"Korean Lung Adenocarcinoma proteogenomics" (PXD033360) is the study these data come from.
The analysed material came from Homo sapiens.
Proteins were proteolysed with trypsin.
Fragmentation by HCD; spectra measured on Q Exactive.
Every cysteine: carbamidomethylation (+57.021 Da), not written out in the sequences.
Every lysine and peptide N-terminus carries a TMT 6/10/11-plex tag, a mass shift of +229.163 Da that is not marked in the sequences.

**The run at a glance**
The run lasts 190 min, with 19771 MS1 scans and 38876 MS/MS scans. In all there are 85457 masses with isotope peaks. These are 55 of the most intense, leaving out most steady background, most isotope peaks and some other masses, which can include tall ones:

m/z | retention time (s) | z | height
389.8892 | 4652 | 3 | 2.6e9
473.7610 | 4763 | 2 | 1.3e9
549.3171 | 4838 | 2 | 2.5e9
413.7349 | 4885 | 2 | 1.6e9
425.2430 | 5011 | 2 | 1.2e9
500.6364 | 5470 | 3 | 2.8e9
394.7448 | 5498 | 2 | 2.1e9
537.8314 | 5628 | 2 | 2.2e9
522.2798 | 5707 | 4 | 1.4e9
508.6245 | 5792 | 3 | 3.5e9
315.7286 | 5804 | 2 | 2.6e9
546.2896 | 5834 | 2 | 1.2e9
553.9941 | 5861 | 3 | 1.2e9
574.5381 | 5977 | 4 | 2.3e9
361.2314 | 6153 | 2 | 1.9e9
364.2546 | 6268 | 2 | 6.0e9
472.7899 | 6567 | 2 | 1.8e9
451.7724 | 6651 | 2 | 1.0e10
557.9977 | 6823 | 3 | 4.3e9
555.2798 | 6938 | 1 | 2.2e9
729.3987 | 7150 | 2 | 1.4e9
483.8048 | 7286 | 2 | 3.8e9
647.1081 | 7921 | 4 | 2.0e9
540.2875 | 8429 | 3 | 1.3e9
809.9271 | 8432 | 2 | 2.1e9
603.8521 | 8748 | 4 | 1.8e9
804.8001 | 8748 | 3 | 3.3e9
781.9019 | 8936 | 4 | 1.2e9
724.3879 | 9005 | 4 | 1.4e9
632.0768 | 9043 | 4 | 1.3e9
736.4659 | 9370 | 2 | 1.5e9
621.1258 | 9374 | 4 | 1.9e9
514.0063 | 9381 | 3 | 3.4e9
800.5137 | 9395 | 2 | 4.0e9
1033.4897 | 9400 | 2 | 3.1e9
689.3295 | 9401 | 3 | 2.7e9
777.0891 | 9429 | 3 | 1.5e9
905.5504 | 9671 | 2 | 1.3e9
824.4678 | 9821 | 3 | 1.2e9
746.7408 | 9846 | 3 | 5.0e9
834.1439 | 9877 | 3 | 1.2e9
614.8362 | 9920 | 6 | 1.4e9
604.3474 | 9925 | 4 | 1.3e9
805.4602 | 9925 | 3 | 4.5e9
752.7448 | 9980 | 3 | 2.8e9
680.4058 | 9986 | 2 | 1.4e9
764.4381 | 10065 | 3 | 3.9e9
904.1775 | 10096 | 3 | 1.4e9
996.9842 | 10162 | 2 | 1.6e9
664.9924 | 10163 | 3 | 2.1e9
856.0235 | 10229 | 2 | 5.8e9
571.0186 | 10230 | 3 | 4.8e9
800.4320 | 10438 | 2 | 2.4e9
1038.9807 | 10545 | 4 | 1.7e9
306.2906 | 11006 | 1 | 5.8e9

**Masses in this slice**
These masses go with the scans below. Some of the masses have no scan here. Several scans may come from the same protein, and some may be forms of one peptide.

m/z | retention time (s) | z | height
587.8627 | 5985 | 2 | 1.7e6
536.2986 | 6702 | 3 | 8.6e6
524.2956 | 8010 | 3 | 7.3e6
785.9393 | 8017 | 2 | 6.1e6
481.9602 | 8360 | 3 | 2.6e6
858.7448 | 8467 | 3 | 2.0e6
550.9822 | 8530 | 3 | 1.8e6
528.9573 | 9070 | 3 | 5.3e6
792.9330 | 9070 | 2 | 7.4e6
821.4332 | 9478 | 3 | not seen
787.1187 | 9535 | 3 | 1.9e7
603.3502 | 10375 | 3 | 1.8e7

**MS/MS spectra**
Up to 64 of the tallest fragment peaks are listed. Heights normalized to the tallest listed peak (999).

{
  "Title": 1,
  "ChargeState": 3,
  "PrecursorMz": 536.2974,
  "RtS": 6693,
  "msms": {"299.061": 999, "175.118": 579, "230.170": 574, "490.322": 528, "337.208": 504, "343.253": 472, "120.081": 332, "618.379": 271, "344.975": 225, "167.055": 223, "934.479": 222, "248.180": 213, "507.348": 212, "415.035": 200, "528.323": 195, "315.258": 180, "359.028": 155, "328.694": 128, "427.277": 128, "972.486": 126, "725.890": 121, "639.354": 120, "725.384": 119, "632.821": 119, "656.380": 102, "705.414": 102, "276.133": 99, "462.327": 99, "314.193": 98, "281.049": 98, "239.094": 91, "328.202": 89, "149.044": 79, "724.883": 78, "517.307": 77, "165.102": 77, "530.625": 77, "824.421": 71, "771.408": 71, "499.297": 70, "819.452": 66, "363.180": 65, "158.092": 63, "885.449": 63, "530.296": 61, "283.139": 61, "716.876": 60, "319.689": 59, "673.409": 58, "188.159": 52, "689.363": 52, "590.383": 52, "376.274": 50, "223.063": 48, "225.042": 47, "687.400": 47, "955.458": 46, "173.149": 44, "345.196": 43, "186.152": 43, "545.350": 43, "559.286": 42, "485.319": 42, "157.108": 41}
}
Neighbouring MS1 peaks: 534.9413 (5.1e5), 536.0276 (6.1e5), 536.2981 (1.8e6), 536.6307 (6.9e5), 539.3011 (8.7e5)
ID: LFQSNDQTLRR, highly likely, 90%
Marked peaks:
* 120.081 = F immonium
* 157.108 = y1-H2O
* 158.092 = y1-NH3
* 175.118 = y1
* 230.170 = tag ion
* 276.133 = FQ internal
* 314.193 = y2-NH3
* 315.258 = a1
* 328.202 = y5-H2O++
* 328.694 = y5-NH3++
* 337.208 = y5++
* 343.253 = b1
* 427.277 = y3-NH3
* 462.327 = a2
* 490.322 = b2
* 499.297 = QTLR internal
* 528.323 = y4-NH3
* 530.296 = precursor-H2O+++
* 530.625 = precursor-NH3+++
* 545.350 = y4
* 559.286 = y9++
* 590.383 = a3
* 618.379 = b3
* 632.821 = y10++
* 656.380 = y5-NH3
* 673.409 = y5
* 687.400 = b4-H2O
* 705.414 = b4
* 771.408 = y6-NH3
* 819.452 = b5
* 885.449 = y7-NH3
* 934.479 = b6
* 972.486 = y8-NH3

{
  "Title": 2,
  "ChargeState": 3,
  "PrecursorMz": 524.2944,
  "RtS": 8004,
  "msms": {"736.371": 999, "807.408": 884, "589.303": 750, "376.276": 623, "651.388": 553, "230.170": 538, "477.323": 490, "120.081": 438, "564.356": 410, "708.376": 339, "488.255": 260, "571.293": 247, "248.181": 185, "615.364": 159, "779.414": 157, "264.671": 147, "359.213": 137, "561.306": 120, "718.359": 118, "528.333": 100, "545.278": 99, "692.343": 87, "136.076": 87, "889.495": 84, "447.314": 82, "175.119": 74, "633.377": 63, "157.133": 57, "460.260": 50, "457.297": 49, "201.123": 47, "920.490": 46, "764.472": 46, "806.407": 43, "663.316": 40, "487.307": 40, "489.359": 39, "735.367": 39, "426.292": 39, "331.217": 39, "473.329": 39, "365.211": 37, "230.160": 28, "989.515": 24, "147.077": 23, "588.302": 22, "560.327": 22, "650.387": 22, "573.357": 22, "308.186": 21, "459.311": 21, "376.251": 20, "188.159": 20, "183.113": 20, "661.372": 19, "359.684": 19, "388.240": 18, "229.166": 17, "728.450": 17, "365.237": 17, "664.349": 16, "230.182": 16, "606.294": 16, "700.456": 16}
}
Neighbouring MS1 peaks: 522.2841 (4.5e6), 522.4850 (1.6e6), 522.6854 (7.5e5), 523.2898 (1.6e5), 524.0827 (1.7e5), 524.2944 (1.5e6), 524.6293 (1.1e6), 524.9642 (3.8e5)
ID: EETFALSSTK, almost certain, 99%
Marked peaks:
* 120.081 = F immonium
* 183.113 = LS-H2O internal
* 201.123 = LS internal
* 230.160 = y2-H2O++
* 230.170 = tag ion
* 331.217 = a1
* 359.213 = b1
* 376.276 = y1
* 459.311 = y2-H2O
* 460.260 = a2
* 477.323 = y2
* 488.255 = b2
* 561.306 = a3
* 564.356 = y3
* 571.293 = b3-H2O
* 589.303 = b3
* 633.377 = y4-H2O
* 651.388 = y4
* 708.376 = a4
* 718.359 = b4-H2O
* 736.371 = b4
* 764.472 = y5
* 779.414 = a5
* 807.408 = b5
* 920.490 = b6
* 989.515 = b7-H2O

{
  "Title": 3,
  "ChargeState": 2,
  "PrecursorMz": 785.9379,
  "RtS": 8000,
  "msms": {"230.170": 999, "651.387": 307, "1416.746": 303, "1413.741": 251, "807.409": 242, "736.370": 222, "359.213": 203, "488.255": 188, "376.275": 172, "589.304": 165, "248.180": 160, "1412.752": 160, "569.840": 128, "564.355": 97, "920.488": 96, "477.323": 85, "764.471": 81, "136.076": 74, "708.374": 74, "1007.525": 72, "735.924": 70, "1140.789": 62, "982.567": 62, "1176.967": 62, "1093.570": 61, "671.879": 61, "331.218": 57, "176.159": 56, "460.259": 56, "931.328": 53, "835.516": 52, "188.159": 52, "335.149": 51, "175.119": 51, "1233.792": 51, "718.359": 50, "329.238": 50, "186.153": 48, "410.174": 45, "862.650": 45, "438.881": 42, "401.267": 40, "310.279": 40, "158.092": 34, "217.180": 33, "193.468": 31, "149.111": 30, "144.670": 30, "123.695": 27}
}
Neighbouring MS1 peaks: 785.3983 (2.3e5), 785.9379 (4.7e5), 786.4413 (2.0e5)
The same neutral mass as scan 2, at another charge and at about the same time. The peaks in common include scan 2's b4, b5, b6, y1, y2, y3, y4 and y5.
ID: EETFALSSTK, almost certain, 99%
Marked peaks:
* 230.170 = tag ion
* 331.218 = a1
* 359.213 = b1
* 376.275 = y1
* 460.259 = a2
* 477.323 = y2
* 488.255 = b2
* 564.355 = y3
* 589.304 = b3
* 651.387 = y4
* 708.374 = a4
* 718.359 = b4-H2O
* 736.370 = b4
* 764.471 = y5
* 807.409 = b5
* 835.516 = y6
* 920.488 = b6
* 1007.525 = b7

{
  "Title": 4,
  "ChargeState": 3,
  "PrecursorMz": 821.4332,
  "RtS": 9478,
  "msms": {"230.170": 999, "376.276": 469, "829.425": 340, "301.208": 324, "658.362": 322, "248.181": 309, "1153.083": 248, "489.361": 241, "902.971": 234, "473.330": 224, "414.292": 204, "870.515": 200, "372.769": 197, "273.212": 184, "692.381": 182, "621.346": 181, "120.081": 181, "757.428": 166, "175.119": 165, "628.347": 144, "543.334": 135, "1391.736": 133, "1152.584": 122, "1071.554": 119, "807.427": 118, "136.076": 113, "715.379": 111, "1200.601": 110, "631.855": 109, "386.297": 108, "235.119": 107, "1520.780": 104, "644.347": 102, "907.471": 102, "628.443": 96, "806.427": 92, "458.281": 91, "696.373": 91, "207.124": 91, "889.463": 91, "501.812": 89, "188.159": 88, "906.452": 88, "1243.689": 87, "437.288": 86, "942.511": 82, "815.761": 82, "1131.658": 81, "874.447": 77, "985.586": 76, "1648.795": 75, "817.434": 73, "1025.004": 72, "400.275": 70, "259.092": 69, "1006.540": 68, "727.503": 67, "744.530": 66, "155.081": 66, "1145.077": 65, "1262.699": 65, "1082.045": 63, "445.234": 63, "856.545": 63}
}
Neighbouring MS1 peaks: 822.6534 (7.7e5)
ID: AIEDGNLEEMEEEVRLK, almost certain, 99%
Marked peaks:
* 230.170 = tag ion
* 259.092 = EE internal
* 273.212 = a1
* 301.208 = b1
* 372.769 = y4++
* 376.276 = y1
* 386.297 = a2
* 414.292 = b2
* 437.288 = y5++
* 489.361 = y2
* 501.812 = y6++
* 543.334 = b3
* 631.855 = y8++
* 658.362 = b4
* 696.373 = y9++
* 715.379 = b5
* 727.503 = y4-NH3
* 744.530 = y4
* 815.761 = precursor-NH3+++
* 817.434 = y11++
* 829.425 = b6
* 856.545 = y5-NH3
* 902.971 = y13++
* 942.511 = b7
* 985.586 = y6-NH3
* 1025.004 = y15++
* 1071.554 = b8
* 1131.658 = y7
* 1200.601 = b9
* 1262.699 = y8
* 1391.736 = y9
* 1520.780 = y10

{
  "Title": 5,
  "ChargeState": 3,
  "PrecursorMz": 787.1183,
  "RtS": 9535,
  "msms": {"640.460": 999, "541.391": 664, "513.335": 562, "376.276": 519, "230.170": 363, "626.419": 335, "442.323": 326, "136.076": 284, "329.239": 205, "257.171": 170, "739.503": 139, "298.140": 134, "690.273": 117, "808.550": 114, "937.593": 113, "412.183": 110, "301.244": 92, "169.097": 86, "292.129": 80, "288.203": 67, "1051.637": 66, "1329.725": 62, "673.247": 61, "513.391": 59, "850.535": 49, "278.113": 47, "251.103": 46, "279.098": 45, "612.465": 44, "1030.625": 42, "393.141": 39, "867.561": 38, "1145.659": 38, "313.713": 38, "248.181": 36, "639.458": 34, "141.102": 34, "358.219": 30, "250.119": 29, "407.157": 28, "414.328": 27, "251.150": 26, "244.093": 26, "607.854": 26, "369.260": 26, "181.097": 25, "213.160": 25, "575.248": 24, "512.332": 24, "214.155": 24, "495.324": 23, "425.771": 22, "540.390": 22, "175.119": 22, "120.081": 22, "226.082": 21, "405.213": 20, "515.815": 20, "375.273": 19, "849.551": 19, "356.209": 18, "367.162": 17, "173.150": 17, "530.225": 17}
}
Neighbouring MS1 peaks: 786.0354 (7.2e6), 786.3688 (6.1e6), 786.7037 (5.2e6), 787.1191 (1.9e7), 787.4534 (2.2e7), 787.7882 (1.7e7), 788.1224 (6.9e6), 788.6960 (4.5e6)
ID: VLVVPAENYDYQILHK, almost certain, 99%
Marked peaks:
* 136.076 = Y immonium
* 141.102 = PA-CO internal
* 169.097 = PA internal
* 213.160 = LV internal
* 226.082 = EN-H2O internal
* 230.170 = tag ion
* 244.093 = EN internal
* 250.119 = NY-CO internal
* 251.103 = YD-CO internal
* 251.150 = LH internal
* 257.171 = y2++
* 278.113 = NY internal
* 279.098 = YD internal
* 292.129 = YQ internal
* 298.140 = PAE internal
* 301.244 = a1
* 313.713 = y3++
* 329.239 = b1
* 376.276 = y1
* 393.141 = NYD internal
* 405.213 = YQI internal
* 407.157 = ENY internal
* 412.183 = PAEN internal
* 414.328 = a2
* 425.771 = y5-NH3++
* 442.323 = b2
* 495.324 = y2-H2O
* 513.335 = y2
* 513.391 = a3
* 515.815 = y6++
* 541.391 = b3
* 575.248 = PAENY internal
* 612.465 = a4
* 626.419 = y3
* 640.460 = b4
* 690.273 = PAENYD internal
* 739.503 = y4
* 808.550 = b6
* 850.535 = y5-NH3
* 867.561 = y5
* 937.593 = b7
* 1030.625 = y6
* 1051.637 = b8
* 1145.659 = y7
* 1329.725 = b10

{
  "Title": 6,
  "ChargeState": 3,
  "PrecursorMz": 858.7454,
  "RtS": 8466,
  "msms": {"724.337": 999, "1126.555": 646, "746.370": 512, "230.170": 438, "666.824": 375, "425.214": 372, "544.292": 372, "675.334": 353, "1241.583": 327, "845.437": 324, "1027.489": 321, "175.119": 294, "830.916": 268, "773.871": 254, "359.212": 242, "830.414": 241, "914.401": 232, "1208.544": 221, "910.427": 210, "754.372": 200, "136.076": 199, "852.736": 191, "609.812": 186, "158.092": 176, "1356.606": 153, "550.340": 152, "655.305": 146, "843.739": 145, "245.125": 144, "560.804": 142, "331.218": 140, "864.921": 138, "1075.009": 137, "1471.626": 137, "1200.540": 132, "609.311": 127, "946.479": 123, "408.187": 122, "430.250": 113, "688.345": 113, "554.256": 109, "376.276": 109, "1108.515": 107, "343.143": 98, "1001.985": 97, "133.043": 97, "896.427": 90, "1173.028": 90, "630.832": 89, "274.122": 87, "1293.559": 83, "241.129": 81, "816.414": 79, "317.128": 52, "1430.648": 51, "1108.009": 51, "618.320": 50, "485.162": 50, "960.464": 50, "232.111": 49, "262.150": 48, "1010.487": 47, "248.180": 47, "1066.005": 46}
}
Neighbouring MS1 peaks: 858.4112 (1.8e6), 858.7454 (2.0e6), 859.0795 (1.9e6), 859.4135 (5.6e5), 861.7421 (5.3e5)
ID: EANMAVTRDDDVLCVTEYSR via the M+1 peak, almost certain, 99%
Marked peaks:
* 133.043 = C(cam) immonium
* 136.076 = Y immonium
* 158.092 = y1-NH3
* 175.119 = y1
* 230.170 = tag ion
* 245.125 = y2-NH3
* 262.150 = y2
* 274.122 = LC internal
* 317.128 = ANM internal
* 331.218 = a1
* 359.212 = b1
* 408.187 = y3-NH3
* 425.214 = y3
* 430.250 = b2
* 544.292 = b3
* 554.256 = y4
* 609.311 = b9++
* 609.812 = b9++ M+1
* 655.305 = y5
* 666.824 = b10++
* 675.334 = b4
* 724.337 = b11++
* 746.370 = b5
* 754.372 = y6
* 773.871 = b12++
* 830.414 = b13++
* 830.916 = b13++ M+1
* 845.437 = b6
* 852.736 = precursor-NH3+++
* 910.427 = b14++
* 914.401 = y7
* 946.479 = b7
* 1010.487 = b16++
* 1027.489 = y8
* 1066.005 = b17-H2O++
* 1075.009 = b17++
* 1108.009 = y19++
* 1108.515 = y19++ M+1
* 1126.555 = y9
* 1241.583 = y10
* 1356.606 = y11
* 1430.648 = b11-NH3
* 1471.626 = y12

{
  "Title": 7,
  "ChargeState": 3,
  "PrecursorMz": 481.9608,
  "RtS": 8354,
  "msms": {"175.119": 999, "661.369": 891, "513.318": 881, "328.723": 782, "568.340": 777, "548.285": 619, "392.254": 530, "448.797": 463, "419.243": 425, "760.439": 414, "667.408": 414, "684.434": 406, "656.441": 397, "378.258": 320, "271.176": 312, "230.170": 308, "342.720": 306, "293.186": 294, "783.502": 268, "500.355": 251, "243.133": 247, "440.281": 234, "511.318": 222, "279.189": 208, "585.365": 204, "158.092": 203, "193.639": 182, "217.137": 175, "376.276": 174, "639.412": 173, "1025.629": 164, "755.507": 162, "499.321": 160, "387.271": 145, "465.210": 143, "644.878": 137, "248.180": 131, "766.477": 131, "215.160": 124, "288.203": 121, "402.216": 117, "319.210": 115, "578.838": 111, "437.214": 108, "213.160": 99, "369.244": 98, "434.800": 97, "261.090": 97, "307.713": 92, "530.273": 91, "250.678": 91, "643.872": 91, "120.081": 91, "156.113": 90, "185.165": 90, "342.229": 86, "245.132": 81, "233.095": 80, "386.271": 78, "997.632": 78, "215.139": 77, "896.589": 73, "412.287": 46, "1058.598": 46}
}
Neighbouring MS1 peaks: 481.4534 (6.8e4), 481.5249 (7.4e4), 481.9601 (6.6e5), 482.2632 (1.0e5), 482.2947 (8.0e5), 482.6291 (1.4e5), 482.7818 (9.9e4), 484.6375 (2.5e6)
ID: RAAGVVLEMIR, almost certain, 99%
Marked peaks:
* 158.092 = y1-NH3
* 175.119 = y1
* 185.165 = VL-CO internal
* 193.639 = b1++
* 213.160 = VL internal
* 215.139 = LE-CO internal
* 217.137 = MI-CO internal
* 230.170 = tag ion
* 233.095 = EM-CO internal
* 243.133 = LE internal
* 245.132 = MI internal
* 261.090 = EM internal
* 271.176 = y2-NH3
* 288.203 = y2
* 293.186 = b4++
* 342.720 = b5++
* 386.271 = b1
* 392.254 = b6++
* 402.216 = y3-NH3
* 419.243 = y3
* 440.281 = b2-NH3
* 448.797 = b7++
* 511.318 = b3-NH3
* 513.318 = b8++
* 530.273 = y4-H2O
* 548.285 = y4
* 568.340 = b4-NH3
* 578.838 = b9++
* 585.365 = b4
* 656.441 = a5
* 661.369 = y5
* 667.408 = b5-NH3
* 684.434 = b5
* 755.507 = a6
* 760.439 = y6
* 766.477 = b6-NH3
* 783.502 = b6
* 896.589 = b7
* 997.632 = a8
* 1025.629 = b8
* 1058.598 = y10

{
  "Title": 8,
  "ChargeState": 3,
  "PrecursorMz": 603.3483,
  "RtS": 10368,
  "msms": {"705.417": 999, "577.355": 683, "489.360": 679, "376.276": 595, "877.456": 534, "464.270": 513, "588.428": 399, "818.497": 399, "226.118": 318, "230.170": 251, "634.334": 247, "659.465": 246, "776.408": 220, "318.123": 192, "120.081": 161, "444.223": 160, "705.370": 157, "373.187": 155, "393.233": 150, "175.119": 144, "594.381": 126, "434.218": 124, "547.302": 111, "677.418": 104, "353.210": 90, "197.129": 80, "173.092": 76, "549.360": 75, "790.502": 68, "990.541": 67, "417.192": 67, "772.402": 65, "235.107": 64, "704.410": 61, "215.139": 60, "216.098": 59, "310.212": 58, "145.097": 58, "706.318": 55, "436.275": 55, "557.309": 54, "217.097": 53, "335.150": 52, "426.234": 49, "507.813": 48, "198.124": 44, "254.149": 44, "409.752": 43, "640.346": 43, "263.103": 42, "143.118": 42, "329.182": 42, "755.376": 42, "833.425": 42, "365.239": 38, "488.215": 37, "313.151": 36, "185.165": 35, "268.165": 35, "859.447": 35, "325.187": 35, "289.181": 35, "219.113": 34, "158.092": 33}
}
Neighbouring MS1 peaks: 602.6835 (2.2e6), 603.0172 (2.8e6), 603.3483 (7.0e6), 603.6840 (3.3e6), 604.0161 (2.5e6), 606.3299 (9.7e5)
ID: YAIQLITAASLVCR, almost certain, 99%
Marked peaks:
* 145.097 = TA-CO internal
* 158.092 = y1-NH3
* 173.092 = TA internal
* 175.119 = y1
* 197.129 = IT-H2O internal
* 215.139 = IT internal
* 230.170 = tag ion
* 318.123 = y2-NH3
* 335.150 = y2
* 365.239 = a1
* 393.233 = b1
* 417.192 = y3-NH3
* 434.218 = y3
* 436.275 = a2
* 464.270 = b2
* 547.302 = y4
* 549.360 = a3
* 577.355 = b3
* 634.334 = y5
* 677.418 = a4
* 705.370 = y6
* 705.417 = b4
* 776.408 = y7
* 790.502 = a5
* 818.497 = b5
* 859.447 = y8-H2O
* 877.456 = y8
* 990.541 = y9

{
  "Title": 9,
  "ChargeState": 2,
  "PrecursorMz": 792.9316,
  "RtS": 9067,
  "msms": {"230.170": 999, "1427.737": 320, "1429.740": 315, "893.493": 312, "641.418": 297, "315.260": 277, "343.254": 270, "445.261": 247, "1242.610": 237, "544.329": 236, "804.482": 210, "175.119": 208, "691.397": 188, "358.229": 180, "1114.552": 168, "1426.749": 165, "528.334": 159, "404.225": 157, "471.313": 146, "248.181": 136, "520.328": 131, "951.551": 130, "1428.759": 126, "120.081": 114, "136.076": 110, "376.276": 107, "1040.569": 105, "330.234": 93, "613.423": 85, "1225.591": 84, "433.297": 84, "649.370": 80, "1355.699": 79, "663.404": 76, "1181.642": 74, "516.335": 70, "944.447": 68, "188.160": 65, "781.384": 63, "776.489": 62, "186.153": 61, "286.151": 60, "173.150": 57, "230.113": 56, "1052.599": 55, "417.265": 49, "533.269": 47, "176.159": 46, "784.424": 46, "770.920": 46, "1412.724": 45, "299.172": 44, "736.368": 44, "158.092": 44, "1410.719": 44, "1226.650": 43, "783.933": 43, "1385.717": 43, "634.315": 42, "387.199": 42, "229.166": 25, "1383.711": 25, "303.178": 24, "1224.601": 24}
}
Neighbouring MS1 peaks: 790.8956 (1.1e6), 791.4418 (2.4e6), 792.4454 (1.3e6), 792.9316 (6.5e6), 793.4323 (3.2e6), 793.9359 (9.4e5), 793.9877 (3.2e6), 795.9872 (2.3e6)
ID: IQGLYFTETQR, almost certain, 99%
Marked peaks:
* 120.081 = F immonium
* 136.076 = Y immonium
* 158.092 = y1-NH3
* 175.119 = y1
* 230.113 = TQ internal
* 230.170 = tag ion
* 286.151 = y2-NH3
* 299.172 = QGL internal
* 303.178 = y2
* 315.260 = a1
* 343.254 = b1
* 387.199 = y3-NH3
* 404.225 = y3
* 471.313 = b2
* 528.334 = b3
* 533.269 = y4
* 613.423 = a4
* 634.315 = y5
* 641.418 = b4
* 776.489 = a5
* 781.384 = y6
* 783.933 = precursor-H2O++
* 784.424 = precursor-NH3++
* 804.482 = b5
* 944.447 = y7
* 951.551 = b6
* 1052.599 = b7
* 1114.552 = y9
* 1181.642 = b8
* 1224.601 = y10-H2O
* 1225.591 = y10-NH3
* 1242.610 = y10

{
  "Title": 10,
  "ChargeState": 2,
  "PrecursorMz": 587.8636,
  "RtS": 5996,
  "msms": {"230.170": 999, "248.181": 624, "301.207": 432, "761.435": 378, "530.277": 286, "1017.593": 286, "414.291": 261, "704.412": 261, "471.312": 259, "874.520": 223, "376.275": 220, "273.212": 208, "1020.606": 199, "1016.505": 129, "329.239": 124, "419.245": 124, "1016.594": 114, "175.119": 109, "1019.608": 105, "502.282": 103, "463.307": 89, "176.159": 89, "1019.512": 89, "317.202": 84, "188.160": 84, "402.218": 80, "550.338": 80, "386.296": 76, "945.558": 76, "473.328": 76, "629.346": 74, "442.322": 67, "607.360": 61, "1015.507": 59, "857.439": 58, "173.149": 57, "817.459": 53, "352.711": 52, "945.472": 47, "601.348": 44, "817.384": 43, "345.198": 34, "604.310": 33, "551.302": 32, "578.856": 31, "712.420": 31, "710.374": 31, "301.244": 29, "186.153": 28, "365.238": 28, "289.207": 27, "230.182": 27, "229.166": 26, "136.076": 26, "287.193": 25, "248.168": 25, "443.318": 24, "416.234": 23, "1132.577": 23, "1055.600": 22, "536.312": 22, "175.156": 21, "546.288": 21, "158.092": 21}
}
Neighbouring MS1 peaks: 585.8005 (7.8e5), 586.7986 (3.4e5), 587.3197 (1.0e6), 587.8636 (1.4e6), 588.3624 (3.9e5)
ID: ALGPGSSK, almost certain, 99%
Marked peaks:
* 230.170 = tag ion
* 273.212 = a1
* 301.207 = b1
* 352.711 = y5++
* 376.275 = y1
* 386.296 = a2
* 414.291 = b2
* 443.318 = a3
* 463.307 = y2
* 471.312 = b3
* 550.338 = y3
* 578.856 = precursor-H2O++
* 607.360 = y4
* 704.412 = y5
* 712.420 = b6
* 761.435 = y6
* 874.520 = y7

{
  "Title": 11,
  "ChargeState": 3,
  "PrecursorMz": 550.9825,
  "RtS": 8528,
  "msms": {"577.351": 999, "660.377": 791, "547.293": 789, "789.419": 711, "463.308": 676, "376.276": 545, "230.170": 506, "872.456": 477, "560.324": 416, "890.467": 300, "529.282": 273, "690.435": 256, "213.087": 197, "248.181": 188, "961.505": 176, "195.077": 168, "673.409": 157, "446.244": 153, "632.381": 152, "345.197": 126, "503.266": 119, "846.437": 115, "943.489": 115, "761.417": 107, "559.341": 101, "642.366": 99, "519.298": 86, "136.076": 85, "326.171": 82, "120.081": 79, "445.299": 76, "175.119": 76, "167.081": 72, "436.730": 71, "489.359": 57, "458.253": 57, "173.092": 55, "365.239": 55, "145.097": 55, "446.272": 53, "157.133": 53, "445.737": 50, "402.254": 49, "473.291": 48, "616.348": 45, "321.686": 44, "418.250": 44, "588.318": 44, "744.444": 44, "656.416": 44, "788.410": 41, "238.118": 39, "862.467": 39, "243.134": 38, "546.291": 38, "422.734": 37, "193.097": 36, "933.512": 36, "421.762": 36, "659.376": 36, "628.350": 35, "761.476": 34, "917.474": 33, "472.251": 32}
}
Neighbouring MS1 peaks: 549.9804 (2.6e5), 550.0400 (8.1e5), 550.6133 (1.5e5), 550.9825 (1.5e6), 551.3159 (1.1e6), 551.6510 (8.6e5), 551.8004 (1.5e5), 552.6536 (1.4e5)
ID: DTTLETALNSK, almost certain, 99%
Marked peaks:
* 145.097 = TA-CO internal
* 173.092 = TA internal
* 230.170 = tag ion
* 243.134 = LE internal
* 345.197 = b1
* 376.276 = y1
* 418.250 = a2
* 445.299 = y2-H2O
* 446.244 = b2
* 463.308 = y2
* 519.298 = a3
* 529.282 = b3-H2O
* 547.293 = b3
* 559.341 = y3-H2O
* 560.324 = y3-NH3
* 577.351 = y3
* 632.381 = a4
* 642.366 = b4-H2O
* 660.377 = b4
* 673.409 = y4-NH3
* 690.435 = y4
* 744.444 = y5-NH3
* 761.476 = y5
* 789.419 = b5
* 862.467 = a6
* 872.456 = b6-H2O
* 890.467 = b6
* 933.512 = a7
* 943.489 = b7-H2O
* 961.505 = b7

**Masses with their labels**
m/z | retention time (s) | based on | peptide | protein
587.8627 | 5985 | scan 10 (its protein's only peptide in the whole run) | ALGPGSSK | SYNRG (rests on one peptide)
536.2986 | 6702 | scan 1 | LFQSNDQTLRR | COPG2
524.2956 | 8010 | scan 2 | EETFALSSTK | COPG2
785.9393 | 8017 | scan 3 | EETFALSSTK | COPG2
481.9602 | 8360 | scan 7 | RAAGVVLEMIR | RUVBL2
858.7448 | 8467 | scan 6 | EANMAVTRDDDVLCVTEYSR via the M+1 peak | LAMA3
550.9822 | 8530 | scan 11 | DTTLETALNSK | SMARCA2
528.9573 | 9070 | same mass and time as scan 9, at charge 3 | IQGLYFTETQR | LAMA3
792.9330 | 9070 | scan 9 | IQGLYFTETQR | LAMA3
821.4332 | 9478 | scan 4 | AIEDGNLEEMEEEVRLK | SMARCA2
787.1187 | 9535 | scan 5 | VLVVPAENYDYQILHK | LAMA3
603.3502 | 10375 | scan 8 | YAIQLITAASLVCR | RUVBL2

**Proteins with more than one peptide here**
- Scans 1, 2 and 3: 2 peptides of Coatomer subunit gamma-2 (COPG2, Q9UBF2). These scans cover residues 76-86 and 783-792 of its 871 residues.
- Scans 4 and 11: 2 peptides of SWI/SNF-related matrix-associated actin-dependent regulator of chromatin subfamily A member 2 (SMARCA2, P51531). These scans cover residues 403-413 and 1328-1344 of its 1590 residues.
- Scans 5, 6 and 9: 3 peptides of Laminin subunit alpha-3 (LAMA3, Q16787). These scans cover residues 201-220, 1204-1219 and 1618-1628 of its 3333 residues.
- Scans 7 and 8: 2 peptides of RuvB-like 2 (RUVBL2, Q9Y230). These scans cover residues 54-64 and 401-414 of its 463 residues.